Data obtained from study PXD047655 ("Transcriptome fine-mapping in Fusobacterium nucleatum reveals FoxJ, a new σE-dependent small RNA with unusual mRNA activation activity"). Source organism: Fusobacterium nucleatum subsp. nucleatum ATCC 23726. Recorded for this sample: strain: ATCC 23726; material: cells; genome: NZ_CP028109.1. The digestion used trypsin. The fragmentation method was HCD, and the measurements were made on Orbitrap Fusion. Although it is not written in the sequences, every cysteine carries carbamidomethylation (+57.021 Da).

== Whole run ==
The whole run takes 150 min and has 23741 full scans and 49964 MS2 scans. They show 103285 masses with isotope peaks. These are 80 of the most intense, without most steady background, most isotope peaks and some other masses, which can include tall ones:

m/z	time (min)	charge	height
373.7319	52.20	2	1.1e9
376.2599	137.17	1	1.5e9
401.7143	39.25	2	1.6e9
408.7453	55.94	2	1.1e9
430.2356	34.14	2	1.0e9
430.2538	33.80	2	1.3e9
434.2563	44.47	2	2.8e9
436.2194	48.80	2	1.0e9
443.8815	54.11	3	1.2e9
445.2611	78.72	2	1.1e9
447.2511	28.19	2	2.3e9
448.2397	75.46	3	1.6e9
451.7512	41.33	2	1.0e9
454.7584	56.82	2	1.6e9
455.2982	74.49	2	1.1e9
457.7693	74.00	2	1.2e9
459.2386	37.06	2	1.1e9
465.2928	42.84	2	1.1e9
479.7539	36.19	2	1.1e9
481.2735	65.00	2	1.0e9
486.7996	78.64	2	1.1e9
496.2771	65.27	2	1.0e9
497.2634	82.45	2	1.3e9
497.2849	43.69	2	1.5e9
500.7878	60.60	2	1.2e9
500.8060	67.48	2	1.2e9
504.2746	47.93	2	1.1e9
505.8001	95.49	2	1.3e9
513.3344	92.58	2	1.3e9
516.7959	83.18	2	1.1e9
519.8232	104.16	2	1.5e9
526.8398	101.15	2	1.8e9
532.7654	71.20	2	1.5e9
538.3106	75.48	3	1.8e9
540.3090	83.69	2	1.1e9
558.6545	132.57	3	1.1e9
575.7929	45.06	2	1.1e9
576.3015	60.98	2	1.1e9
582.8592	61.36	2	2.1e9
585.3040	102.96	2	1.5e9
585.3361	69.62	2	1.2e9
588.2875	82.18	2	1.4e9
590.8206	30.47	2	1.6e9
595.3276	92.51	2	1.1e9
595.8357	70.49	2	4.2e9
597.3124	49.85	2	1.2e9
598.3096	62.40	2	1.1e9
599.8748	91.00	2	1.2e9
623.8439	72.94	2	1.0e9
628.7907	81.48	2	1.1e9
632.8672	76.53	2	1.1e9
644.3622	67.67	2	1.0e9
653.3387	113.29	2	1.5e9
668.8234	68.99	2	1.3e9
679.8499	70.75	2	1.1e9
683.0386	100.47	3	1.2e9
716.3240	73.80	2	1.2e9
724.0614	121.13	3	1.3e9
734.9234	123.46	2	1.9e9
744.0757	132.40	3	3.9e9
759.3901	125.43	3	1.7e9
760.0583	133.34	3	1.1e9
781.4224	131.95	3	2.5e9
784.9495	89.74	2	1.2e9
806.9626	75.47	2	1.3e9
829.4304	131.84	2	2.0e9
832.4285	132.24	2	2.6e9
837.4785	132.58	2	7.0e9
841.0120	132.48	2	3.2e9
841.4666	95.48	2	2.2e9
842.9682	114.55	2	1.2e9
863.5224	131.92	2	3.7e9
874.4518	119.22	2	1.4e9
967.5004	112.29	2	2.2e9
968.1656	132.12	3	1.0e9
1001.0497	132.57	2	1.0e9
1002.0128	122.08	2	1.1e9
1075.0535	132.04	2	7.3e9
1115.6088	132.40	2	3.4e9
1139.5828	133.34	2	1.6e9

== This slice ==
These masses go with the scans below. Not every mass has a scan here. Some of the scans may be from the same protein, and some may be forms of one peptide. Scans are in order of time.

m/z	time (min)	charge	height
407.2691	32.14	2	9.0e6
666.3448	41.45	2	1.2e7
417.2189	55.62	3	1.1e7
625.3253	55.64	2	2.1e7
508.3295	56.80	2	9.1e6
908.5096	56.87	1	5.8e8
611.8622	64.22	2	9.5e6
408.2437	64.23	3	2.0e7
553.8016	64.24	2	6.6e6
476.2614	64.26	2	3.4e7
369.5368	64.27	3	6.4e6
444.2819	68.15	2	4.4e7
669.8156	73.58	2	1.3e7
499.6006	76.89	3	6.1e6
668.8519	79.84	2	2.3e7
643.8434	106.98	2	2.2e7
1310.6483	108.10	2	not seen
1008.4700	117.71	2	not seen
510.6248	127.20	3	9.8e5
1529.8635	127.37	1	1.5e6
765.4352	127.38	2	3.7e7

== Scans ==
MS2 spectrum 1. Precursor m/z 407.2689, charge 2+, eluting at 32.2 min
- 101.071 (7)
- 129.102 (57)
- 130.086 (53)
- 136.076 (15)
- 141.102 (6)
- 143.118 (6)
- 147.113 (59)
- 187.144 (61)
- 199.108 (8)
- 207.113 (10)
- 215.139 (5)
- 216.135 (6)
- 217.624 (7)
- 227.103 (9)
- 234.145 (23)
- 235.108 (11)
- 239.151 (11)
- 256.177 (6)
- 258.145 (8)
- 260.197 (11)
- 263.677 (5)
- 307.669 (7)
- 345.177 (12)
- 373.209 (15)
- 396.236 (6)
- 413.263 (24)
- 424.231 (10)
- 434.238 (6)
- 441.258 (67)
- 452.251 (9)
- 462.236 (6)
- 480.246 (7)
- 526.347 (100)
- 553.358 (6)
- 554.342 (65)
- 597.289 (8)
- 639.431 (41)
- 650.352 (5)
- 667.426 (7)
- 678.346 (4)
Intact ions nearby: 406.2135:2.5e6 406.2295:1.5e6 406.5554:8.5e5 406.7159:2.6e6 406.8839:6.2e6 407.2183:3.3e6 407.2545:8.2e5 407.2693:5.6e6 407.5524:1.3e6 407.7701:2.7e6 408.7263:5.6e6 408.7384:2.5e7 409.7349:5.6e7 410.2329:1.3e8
Interpreted peaks: 129.102 [y(1)-H2O]; 130.086 [y(1)-NH3]; 147.113 [y(1)]; 239.151 [b(2)-NH3]; 256.177 [b(2)]; 260.197 [y(2)]; 413.263 [a(5)]; 424.231 [b(5)-NH3]; 441.258 [b(5)]; 526.347 [a(6)]; 554.342 [b(6)]; 639.431 [a(7)]; 667.426 [b(7)]
Putative peptide: VRGGAILK (high)
From: Transcriptional regulator, DeoR family (lacR, D5RB96)

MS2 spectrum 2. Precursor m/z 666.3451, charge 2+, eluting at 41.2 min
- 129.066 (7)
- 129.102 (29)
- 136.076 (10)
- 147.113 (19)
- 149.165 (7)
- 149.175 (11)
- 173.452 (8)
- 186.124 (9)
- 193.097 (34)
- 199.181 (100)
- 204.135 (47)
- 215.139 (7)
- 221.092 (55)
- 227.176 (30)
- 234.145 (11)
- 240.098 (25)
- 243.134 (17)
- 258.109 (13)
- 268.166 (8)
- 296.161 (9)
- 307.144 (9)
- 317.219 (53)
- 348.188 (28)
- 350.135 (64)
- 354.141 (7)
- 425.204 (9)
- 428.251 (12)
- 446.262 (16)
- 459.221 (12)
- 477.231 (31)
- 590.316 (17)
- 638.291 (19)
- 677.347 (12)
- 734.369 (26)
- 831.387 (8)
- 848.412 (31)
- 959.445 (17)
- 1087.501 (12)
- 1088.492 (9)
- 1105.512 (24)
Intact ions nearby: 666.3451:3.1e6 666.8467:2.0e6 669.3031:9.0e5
Interpreted peaks: 129.102 [y(1)-H2O]; 147.113 [y(1)]; 199.181 [a(2)]; 215.139 [IE-CO internal]; 227.176 [b(2)]; 234.145 [y(2)]; 240.098 [EQ-H2O internal]; 243.134 [IE internal]; 258.109 [EQ internal]; 348.188 [y(3)]; 459.221 [y(4)-H2O]; 477.231 [y(4)]; 590.316 [y(5)]; 677.347 [y(6)]; 734.369 [y(7)]; 831.387 [y(8)-NH3]; 848.412 [y(8)]; 959.445 [y(9)-NH3]; 1087.501 [y(10)-H2O]; 1088.492 [y(10)-NH3]; 1105.512 [y(10)]
Putative peptide: LIEQNGSIENSK (very high)
From: Transcriptional regulator, DeoR family (lacR, D5RB96)

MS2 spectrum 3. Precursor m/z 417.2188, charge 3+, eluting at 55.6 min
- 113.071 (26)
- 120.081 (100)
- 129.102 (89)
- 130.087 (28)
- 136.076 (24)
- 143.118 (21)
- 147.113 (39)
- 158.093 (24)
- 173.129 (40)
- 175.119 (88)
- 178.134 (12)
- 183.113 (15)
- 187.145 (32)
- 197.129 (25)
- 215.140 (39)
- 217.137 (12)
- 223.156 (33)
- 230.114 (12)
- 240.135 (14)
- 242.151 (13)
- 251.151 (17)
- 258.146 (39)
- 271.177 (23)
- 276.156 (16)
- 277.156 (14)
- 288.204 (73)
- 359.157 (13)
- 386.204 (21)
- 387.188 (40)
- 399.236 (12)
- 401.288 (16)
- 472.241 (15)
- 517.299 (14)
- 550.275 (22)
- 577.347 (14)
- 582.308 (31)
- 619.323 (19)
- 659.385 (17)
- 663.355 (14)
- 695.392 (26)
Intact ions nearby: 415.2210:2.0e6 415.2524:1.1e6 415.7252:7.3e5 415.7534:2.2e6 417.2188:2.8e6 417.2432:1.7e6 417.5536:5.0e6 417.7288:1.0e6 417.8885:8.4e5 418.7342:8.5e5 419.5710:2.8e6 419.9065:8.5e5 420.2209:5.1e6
Interpreted peaks: 120.081 [imm. F]; 129.102 [y(1)-H2O]; 130.087 [y(1)-NH3]; 147.113 [y(1)]; 258.146 [y(2)-H2O]; 276.156 [y(2)]; 359.157 [KDD internal]; 386.204 [y(3)-H2O]; 387.188 [y(3)-NH3]; 472.241 [b(4)]; 517.299 [y(4)]
Putative peptide: LKDDFNLQEK (high)
From: Phosphatidylglycerol lysyltransferase C-terminal domain-containing protein (HMPREF0397_2111, D5RFX6)

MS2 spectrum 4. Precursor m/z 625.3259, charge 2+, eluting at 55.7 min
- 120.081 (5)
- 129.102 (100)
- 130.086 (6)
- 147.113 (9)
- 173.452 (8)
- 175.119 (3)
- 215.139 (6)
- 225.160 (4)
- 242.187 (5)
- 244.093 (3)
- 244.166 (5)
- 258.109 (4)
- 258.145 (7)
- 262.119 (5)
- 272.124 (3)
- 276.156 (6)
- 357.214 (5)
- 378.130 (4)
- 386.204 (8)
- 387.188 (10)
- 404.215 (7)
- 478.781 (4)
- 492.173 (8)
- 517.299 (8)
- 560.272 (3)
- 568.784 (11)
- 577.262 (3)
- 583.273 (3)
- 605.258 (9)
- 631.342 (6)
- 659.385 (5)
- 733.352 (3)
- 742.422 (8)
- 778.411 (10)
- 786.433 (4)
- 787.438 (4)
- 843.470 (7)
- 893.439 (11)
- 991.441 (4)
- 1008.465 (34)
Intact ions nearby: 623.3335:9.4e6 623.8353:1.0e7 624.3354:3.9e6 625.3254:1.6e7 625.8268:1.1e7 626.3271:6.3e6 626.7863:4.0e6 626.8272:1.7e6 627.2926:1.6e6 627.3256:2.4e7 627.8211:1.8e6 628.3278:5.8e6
Same neutral mass as scan 3, in a different charge state and at about the same time. The peaks in common include scan 3's y(1), y(2) and y(4).
Interpreted peaks: 120.081 [imm. F]; 129.102 [y(1)-H2O]; 130.086 [y(1)-NH3]; 147.113 [y(1)]; 225.160 [b(2)-NH3]; 242.187 [b(2)]; 258.109 [QE internal]; 258.145 [y(2)-H2O]; 262.119 [FN internal]; 276.156 [y(2)]; 357.214 [b(3)]; 378.130 [DDF internal]; 386.204 [y(3)-H2O]; 387.188 [y(3)-NH3]; 404.215 [y(3)]; 492.173 [DDFN internal]; 517.299 [y(4)]; 560.272 [y(9)-NH3++]; 568.784 [y(9)++]; 631.342 [y(5)]; 733.352 [b(6)]; 778.411 [y(6)]; 893.439 [y(7)]; 991.441 [y(8)-NH3]; 1008.465 [y(8)]
Putative peptide: LKDDFNLQEK (very high)
From: Phosphatidylglycerol lysyltransferase C-terminal domain-containing protein (HMPREF0397_2111, D5RFX6)

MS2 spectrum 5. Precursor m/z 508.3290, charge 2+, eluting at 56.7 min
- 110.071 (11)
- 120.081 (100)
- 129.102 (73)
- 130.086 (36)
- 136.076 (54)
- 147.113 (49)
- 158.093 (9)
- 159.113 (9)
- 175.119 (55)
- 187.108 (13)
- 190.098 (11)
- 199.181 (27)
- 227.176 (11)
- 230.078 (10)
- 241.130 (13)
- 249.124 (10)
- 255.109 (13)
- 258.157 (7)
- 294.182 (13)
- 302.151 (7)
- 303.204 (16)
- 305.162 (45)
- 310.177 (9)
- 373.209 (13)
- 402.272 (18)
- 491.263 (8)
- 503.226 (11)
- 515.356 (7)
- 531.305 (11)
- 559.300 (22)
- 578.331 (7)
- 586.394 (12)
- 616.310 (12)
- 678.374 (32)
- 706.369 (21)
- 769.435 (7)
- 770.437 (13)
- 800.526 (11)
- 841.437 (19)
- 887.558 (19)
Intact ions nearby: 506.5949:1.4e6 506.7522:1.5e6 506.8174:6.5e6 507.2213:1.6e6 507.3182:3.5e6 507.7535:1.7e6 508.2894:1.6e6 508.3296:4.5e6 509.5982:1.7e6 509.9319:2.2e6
Interpreted peaks: 129.102 [y(1)-H2O]; 130.086 [y(1)-NH3]; 147.113 [y(1)]; 303.204 [y(3)]; 402.272 [y(4)]; 515.356 [y(5)]; 586.394 [y(6)]; 800.526 [y(8)]; 887.558 [y(9)]
Putative peptide: KSTLAIVGVK (very high)
From: Transcriptional regulator, DeoR family (lacR, D5RB96)

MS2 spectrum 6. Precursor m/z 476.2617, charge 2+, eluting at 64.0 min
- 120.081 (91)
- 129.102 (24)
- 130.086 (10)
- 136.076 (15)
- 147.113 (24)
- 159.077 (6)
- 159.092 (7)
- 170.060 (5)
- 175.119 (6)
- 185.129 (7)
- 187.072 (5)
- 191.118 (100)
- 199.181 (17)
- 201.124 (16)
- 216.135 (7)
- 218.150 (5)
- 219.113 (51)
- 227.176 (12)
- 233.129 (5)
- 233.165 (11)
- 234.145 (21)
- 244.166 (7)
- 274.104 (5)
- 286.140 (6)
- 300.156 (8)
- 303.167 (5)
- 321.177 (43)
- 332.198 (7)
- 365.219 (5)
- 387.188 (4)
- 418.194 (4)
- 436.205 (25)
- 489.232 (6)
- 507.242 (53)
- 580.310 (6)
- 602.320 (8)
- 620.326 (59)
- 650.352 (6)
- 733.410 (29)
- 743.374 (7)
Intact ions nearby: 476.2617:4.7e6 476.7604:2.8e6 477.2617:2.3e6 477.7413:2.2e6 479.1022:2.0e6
Interpreted peaks: 120.081 [imm. F]; 129.102 [y(1)-H2O]; 130.086 [y(1)-NH3]; 147.113 [y(1)]; 159.077 [AD-CO internal]; 185.129 [LA internal]; 187.072 [AD internal]; 191.118 [a(2)]; 199.181 [IL-CO internal]; 216.135 [y(2)-H2O]; 219.113 [b(2)]; 227.176 [IL internal]; 234.145 [y(2)]; 274.104 [ADS internal]; 300.156 [LAD internal]; 303.167 [y(3)-H2O]; 321.177 [y(3)]; 332.198 [b(3)]; 387.188 [LADS internal]; 418.194 [y(4)-H2O]; 436.205 [y(4)]; 489.232 [y(5)-H2O]; 507.242 [y(5)]; 602.320 [y(6)-H2O]; 620.326 [y(6)]; 733.410 [y(7)]
Putative peptide: AFILADSSK (very high)
From: Transcriptional regulator, DeoR family (lacR, D5RB96)

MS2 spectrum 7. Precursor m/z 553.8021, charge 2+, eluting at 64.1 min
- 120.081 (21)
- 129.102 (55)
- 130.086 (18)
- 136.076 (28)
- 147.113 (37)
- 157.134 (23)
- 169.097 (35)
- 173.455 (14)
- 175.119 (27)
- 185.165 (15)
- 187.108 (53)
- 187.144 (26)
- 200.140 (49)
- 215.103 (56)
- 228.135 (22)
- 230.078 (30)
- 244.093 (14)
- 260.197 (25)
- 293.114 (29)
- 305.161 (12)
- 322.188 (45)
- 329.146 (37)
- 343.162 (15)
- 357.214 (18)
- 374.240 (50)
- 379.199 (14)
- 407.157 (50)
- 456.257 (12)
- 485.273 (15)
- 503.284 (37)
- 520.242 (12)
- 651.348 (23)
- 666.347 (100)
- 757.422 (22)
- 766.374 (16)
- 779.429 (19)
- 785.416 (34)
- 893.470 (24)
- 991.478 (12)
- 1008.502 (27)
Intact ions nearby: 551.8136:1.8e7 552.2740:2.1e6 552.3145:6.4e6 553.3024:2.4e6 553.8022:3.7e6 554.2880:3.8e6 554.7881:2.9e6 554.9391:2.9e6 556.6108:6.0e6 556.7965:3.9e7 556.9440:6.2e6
Interpreted peaks: 120.081 [imm. F]; 157.134 [a(2)]; 175.119 [y(1)]; 305.161 [y(2)-NH3]; 322.188 [y(2)]; 456.257 [b(4)]; 651.348 [y(5)]; 757.422 [a(7)]; 766.374 [y(6)]; 785.416 [b(7)]
Putative peptide: ALRDLSEFR (very high)
From: Transcriptional regulator, DeoR family (lacR, D5RB96)
Apparently also in the isolation window: VDNIYENLK [z=2] - 147.113 [y(1)]; 215.103 [b(2)]; 260.197 [y(2)]; 329.146 [b(3)]; 374.240 [y(3)]; 503.284 [y(4)]; 666.347 [y(5)]; 779.429 [y(6)]; 893.470 [y(7)]; 1008.502 [y(8)]

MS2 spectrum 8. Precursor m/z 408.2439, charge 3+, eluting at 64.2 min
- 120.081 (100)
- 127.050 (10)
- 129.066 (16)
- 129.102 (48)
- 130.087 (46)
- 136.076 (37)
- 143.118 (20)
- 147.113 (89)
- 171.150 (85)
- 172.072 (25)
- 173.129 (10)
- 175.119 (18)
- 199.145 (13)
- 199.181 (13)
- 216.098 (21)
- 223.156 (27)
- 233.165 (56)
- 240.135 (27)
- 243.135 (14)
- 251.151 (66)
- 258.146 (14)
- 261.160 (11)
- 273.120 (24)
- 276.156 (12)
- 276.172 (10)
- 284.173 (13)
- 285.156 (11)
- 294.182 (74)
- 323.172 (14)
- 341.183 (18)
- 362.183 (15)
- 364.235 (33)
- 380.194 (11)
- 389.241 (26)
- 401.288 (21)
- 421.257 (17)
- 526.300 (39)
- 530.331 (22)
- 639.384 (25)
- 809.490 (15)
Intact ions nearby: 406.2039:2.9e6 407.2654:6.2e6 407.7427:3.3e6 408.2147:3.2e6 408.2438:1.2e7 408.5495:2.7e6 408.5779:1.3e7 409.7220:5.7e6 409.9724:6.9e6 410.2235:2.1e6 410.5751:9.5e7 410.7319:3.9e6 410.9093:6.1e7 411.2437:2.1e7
Interpreted peaks: 129.102 [y(1)-H2O]; 130.087 [y(1)-NH3]; 147.113 [y(1)]; 171.150 [a(2)]; 199.145 [b(2)]; 258.146 [y(2)-H2O]; 273.120 [TNG internal]; 276.156 [y(2)]; 285.156 [NGI internal]; 362.183 [HLE-H2O internal]; 364.235 [IIH internal]; 380.194 [HLE internal]; 389.241 [y(3)]; 421.257 [GIIH internal]; 526.300 [y(4)]; 639.384 [y(5)]; 809.490 [y(7)]
Putative peptide: VVTNGIIHLEK (very high)
From: Transcriptional regulator, DeoR family (lacR, D5RB96)

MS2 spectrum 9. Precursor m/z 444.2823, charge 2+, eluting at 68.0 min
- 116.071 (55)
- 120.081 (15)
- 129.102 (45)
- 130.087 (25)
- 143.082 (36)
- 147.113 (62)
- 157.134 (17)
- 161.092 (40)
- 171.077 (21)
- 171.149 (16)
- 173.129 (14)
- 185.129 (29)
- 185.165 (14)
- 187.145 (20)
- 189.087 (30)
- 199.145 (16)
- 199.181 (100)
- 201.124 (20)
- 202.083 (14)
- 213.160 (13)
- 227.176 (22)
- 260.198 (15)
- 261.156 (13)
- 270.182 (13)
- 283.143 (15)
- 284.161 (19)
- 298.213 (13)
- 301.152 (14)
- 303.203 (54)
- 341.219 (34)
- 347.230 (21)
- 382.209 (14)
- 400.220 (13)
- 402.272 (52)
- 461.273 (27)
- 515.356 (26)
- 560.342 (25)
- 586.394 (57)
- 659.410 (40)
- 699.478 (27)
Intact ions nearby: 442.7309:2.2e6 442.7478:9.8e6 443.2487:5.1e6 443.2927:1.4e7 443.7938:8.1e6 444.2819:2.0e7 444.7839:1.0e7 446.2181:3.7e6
Against scan 5, the neutral mass is about 128.09 Da lighter. The peaks in common include scan 5's y(1), y(3), y(4), y(5) and y(6).
Interpreted peaks: 129.102 [y(1)-H2O]; 130.087 [y(1)-NH3]; 147.113 [y(1)]; 161.092 [a(2)]; 171.077 [b(2)-H2O]; 189.087 [b(2)]; 270.182 [IVG internal]; 284.161 [b(3)-H2O]; 298.213 [LAI internal]; 303.203 [y(3)]; 341.219 [AIVG internal]; 402.272 [y(4)]; 515.356 [y(5)]; 586.394 [y(6)]; 699.478 [y(7)]
Putative peptide: STLAIVGVK (very high)
From: Transcriptional regulator, DeoR family (lacR, D5RB96)
Apparently also in the isolation window: LIVVNSLK [z=2] - 227.176 [b(2)]; 260.198 [y(2)]; 347.230 [y(3)]; 461.273 [y(4)]; 560.342 [y(5)]; 659.410 [y(6)]

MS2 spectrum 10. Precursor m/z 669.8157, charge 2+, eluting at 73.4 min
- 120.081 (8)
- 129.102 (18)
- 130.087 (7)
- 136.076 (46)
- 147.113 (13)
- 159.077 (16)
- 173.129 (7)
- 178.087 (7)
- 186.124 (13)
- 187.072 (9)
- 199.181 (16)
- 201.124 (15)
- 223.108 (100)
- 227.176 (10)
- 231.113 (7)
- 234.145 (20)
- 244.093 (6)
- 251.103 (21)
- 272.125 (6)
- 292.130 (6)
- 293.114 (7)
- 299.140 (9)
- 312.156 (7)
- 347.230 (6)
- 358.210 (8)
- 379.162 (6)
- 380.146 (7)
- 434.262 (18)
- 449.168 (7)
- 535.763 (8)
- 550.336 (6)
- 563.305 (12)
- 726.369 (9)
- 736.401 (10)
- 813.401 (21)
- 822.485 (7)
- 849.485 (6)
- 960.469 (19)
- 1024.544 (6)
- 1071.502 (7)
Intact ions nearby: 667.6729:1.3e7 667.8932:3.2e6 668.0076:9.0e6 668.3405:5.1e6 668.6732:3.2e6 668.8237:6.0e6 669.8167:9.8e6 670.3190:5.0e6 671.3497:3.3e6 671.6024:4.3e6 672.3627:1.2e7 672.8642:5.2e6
Interpreted peaks: 120.081 [imm. F]; 129.102 [y(1)-H2O]; 130.087 [y(1)-NH3]; 136.076 [imm. Y]; 147.113 [y(1)]; 173.129 [SI-CO internal]; 201.124 [SI internal]; 223.108 [a(2)]; 234.145 [y(2)]; 251.103 [b(2)]; 292.130 [YQ internal]; 293.114 [YE internal]; 347.230 [y(3)]; 379.162 [b(3)]; 380.146 [SYE internal]; 434.262 [y(4)]; 535.763 [y(9)-H2O++]; 563.305 [y(5)]; 726.369 [y(6)]; 813.401 [y(7)]; 960.469 [y(8)]; 1071.502 [y(9)-NH3]
Putative peptide: SYQFSYESISK (very high)
From: Phosphatidylglycerol lysyltransferase C-terminal domain-containing protein (HMPREF0397_2111, D5RFX6)
Apparently also in the isolation window: DAGDELADFAGKK [z=2] - 187.072 [b(2)]; 244.093 [b(3)]; 550.336 [y(5)]; 736.401 [y(7)]; 849.485 [y(8)]

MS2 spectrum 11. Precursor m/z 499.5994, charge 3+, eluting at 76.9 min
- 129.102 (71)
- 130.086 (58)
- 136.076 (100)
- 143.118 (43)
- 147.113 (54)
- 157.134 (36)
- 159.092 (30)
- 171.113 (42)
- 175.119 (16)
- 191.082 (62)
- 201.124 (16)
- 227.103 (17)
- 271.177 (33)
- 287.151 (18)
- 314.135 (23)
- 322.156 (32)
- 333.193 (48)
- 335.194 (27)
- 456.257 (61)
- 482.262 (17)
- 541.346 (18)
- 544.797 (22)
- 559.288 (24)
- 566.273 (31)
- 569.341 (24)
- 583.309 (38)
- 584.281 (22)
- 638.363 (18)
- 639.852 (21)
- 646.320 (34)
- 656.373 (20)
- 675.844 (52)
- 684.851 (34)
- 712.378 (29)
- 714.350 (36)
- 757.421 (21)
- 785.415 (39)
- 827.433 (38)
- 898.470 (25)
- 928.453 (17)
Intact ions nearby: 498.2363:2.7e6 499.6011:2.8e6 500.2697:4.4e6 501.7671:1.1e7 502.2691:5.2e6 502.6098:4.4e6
Relative to scan 7, this peptide measures about 390.19 Da heavier. Recurring here: that scan's b(4) and b(7). Moved by the same mass: that scan's y(2) to 712.378 (y(5) here).
Interpreted peaks: 129.102 [y(1)-H2O]; 130.086 [y(1)-NH3]; 147.113 [y(1)]; 157.134 [a(2)]; 456.257 [b(4)]; 541.346 [a(5)]; 544.797 [b(9)++]; 566.273 [FRFD internal]; 569.341 [b(5)]; 638.363 [b(6)-H2O]; 656.373 [b(6)]; 675.844 [b(11)++]; 712.378 [y(5)]; 757.421 [a(7)]; 785.415 [b(7)]; 928.453 [y(7)]
Putative peptide: ALRDLSEFRFDK (very high)
From: Transcriptional regulator, DeoR family (lacR, D5RB96)

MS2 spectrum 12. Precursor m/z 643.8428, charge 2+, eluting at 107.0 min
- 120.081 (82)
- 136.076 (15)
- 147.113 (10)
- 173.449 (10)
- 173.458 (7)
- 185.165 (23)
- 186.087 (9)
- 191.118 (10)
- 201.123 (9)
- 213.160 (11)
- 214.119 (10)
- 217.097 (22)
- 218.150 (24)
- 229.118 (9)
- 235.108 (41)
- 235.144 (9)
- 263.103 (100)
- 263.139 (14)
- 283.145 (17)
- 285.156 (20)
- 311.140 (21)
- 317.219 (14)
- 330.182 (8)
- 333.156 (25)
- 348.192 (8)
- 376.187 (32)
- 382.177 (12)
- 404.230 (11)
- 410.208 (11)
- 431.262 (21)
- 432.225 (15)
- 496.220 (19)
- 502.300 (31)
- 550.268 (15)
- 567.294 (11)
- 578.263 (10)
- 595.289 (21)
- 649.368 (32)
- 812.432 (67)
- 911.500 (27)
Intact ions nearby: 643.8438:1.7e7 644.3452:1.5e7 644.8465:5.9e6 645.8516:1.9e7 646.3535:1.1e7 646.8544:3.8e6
Interpreted peaks: 120.081 [imm. F]; 136.076 [imm. Y]; 147.113 [y(1)]; 185.165 [IV-CO internal]; 186.087 [AN internal]; 201.123 [y(2)-NH3]; 213.160 [IV internal]; 214.119 [NV internal]; 218.150 [y(2)]; 229.118 [DI internal]; 235.108 [a(2)]; 235.144 [VY-CO internal]; 263.103 [b(2)]; 263.139 [VY internal]; 283.145 [YF-CO internal]; 285.156 [ANV internal]; 311.140 [YF internal]; 317.219 [y(3)]; 333.156 [FAN internal]; 348.192 [a(3)]; 376.187 [b(3)]; 382.177 [YFA internal]; 410.208 [VYF internal]; 431.262 [y(4)]; 432.225 [FANV internal]; 496.220 [YFAN internal]; 502.300 [y(5)]; 649.368 [y(6)]; 812.432 [y(7)]; 911.500 [y(8)]
Putative peptide: FDIVYFANVAK (very high)
From: Transcriptional regulator, DeoR family (lacR, D5RB96)

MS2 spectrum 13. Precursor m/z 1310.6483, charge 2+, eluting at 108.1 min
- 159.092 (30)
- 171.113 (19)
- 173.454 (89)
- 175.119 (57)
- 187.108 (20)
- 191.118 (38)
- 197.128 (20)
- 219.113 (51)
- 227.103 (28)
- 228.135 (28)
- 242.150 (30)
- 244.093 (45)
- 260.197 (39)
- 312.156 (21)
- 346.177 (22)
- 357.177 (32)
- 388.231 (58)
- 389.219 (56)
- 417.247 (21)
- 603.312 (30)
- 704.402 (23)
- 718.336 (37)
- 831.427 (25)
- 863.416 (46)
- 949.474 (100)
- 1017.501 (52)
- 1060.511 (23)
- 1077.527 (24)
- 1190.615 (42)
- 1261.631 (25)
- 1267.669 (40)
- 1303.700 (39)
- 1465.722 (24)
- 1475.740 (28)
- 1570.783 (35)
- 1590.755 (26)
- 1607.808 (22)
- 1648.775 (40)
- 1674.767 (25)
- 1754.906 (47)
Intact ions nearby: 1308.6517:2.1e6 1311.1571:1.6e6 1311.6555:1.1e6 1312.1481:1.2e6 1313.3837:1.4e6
Interpreted peaks: 191.118 [a(2)]; 219.113 [b(2)]; 260.197 [y(2)]; 389.219 [b(4)]; 1475.740 [y(13)]; 1590.755 [y(14)]
Putative peptide: AFIGINGINEN[Deamidated]GYSTHDIEEALIK at M+1 (low)
From: Transcriptional regulator, DeoR family (lacR, D5RB96), if the peptide is right

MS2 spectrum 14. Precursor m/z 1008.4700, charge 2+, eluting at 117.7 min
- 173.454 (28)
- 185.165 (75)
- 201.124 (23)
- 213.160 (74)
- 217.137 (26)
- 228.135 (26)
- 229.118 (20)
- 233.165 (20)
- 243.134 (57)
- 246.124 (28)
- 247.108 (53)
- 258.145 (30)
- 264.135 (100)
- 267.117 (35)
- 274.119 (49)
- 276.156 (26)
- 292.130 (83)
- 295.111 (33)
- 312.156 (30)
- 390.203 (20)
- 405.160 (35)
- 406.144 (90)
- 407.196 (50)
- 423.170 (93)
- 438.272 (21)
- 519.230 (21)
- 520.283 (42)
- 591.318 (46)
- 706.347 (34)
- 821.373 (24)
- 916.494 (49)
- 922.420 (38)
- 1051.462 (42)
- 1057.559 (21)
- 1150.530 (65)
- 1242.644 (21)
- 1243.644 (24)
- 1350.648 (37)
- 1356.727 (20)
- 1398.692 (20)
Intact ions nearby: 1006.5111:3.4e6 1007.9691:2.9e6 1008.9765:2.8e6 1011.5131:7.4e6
Interpreted peaks: none
Putative peptide: no peptide assigned
A peptide near this m/z would explain some peaks: QYMLESIVETDDALMEK [z=2] - 276.156 [y(2)]; 292.130 [b(2)]; 407.196 [y(3)]; 423.170 [b(3)]; 520.283 [y(4)]; 591.318 [y(5)]; 706.347 [y(6)]; 821.373 [y(7)]; 922.420 [y(8)]; 1051.462 [y(9)]; 1150.530 [y(10)]; 1350.648 [y(12)]

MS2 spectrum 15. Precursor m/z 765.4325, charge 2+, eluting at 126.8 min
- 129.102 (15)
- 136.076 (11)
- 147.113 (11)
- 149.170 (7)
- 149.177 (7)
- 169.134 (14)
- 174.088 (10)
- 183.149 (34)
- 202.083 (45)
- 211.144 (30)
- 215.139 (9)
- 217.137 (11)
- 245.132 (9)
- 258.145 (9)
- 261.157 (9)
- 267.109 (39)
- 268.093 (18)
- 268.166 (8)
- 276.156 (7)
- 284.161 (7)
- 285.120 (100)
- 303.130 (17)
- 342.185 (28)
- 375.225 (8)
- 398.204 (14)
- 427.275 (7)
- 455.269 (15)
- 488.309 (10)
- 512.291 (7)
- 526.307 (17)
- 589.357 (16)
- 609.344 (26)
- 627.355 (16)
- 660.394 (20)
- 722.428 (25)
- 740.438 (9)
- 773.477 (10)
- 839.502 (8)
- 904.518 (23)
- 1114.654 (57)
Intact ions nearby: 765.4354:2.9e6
Interpreted peaks: 129.102 [y(1)-H2O]; 147.113 [y(1)]; 174.088 [a(2)]; 183.149 [LP-CO internal]; 202.083 [b(2)]; 211.144 [LP internal]; 215.139 [TL internal]; 217.137 [IM-CO internal]; 245.132 [IM internal]; 258.145 [y(2)-H2O]; 276.156 [y(2)]; 285.120 [b(3)-H2O]; 303.130 [b(3)]; 342.185 [PIM internal]; 375.225 [y(3)]; 398.204 [b(4)-H2O]; 455.269 [LPIM internal]; 488.309 [y(4)]; 526.307 [PIMIA internal]; 589.357 [y(5)]; 627.355 [PIMIAT internal]; 660.394 [y(6)]; 773.477 [y(7)]; 904.518 [y(8)]; 1114.654 [y(10)]
Putative peptide: NSTLPIMIATLVEK (very high)
From: UDP-N-acetylglucosamine 1-carboxyvinyltransferase (murA, Q8RIQ1)

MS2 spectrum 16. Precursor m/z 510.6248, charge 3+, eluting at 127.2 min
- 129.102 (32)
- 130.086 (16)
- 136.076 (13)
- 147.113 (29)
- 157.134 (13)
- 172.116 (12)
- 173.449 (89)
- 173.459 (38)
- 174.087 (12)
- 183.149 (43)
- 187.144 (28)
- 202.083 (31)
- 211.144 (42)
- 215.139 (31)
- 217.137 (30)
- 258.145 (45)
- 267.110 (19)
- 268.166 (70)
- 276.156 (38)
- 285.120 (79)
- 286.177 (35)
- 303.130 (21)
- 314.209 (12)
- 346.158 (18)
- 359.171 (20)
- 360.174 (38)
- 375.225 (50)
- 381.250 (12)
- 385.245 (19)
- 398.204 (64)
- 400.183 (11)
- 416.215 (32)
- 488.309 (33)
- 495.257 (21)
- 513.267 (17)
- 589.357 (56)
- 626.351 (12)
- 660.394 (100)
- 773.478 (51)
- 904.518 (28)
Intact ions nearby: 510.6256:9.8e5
The same neutral mass as scan 15, in a different charge state and at about the same time. Recurring here: scan 15's y(1), y(2), y(3), y(4), y(5), y(6), y(7) and y(8).
Interpreted peaks: 129.102 [y(1)-H2O]; 130.086 [y(1)-NH3]; 147.113 [y(1)]; 174.087 [a(2)]; 183.149 [LP-CO internal]; 187.144 [TL-CO internal]; 202.083 [b(2)]; 211.144 [LP internal]; 215.139 [TL internal]; 258.145 [y(2)-H2O]; 276.156 [y(2)]; 285.120 [b(3)-H2O]; 286.177 [y(5)-H2O++]; 303.130 [b(3)]; 314.209 [TLV internal]; 375.225 [y(3)]; 385.245 [ATLV internal]; 398.204 [b(4)-H2O]; 416.215 [b(4)]; 488.309 [y(4)]; 495.257 [b(5)-H2O]; 513.267 [b(5)]; 589.357 [y(5)]; 626.351 [b(6)]; 660.394 [y(6)]; 773.478 [y(7)]; 904.518 [y(8)]
Putative peptide: NSTLPIMIATLVEK (very high)
From: UDP-N-acetylglucosamine 1-carboxyvinyltransferase (murA, Q8RIQ1)

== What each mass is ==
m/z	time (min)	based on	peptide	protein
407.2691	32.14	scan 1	VRGGAILK	lacR
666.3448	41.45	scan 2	LIEQNGSIENSK	lacR
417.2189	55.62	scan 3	LKDDFNLQEK	Phosphatidylglycerol lysyltransferase C-terminal domain-containing protein (D5RFX6)
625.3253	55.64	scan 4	LKDDFNLQEK	Phosphatidylglycerol lysyltransferase C-terminal domain-containing protein (D5RFX6)
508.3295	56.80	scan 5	KSTLAIVGVK	lacR
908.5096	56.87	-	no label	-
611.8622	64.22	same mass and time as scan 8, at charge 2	VVTNGIIHLEK	lacR
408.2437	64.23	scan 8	VVTNGIIHLEK	lacR
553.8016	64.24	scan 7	ALRDLSEFR	lacR
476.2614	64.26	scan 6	AFILADSSK	lacR
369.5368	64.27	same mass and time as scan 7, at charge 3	ALRDLSEFR	lacR
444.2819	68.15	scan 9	STLAIVGVK	lacR
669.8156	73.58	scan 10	SYQFSYESISK	Phosphatidylglycerol lysyltransferase C-terminal domain-containing protein (D5RFX6)
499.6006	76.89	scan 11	ALRDLSEFRFDK	lacR
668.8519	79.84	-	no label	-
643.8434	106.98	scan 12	FDIVYFANVAK	lacR
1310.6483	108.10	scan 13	AFIGINGINEN[Deamidated]GYSTHDIEEALIK at M+1 (uncertain)	lacR, if the peptide is right
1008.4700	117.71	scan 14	no label	-
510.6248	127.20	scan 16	NSTLPIMIATLVEK	murA
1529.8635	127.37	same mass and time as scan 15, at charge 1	NSTLPIMIATLVEK	murA
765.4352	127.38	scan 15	NSTLPIMIATLVEK	murA

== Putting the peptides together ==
- Scans 1, 2, 5, 6, 7, 8, 9, 11 and 12: 9 peptides of Transcriptional regulator, DeoR family (lacR, D5RB96). These scans cover residues 13-24, 52-59, 117-127, 144-165 and 199-218 of its 245 residues. Scan 13 may belong here too.
- Scans 3, 4 and 10: 2 peptides of Phosphatidylglycerol lysyltransferase C-terminal domain-containing protein (HMPREF0397_2111, D5RFX6). These scans cover residues 102-111 and 145-155 of its 290 residues.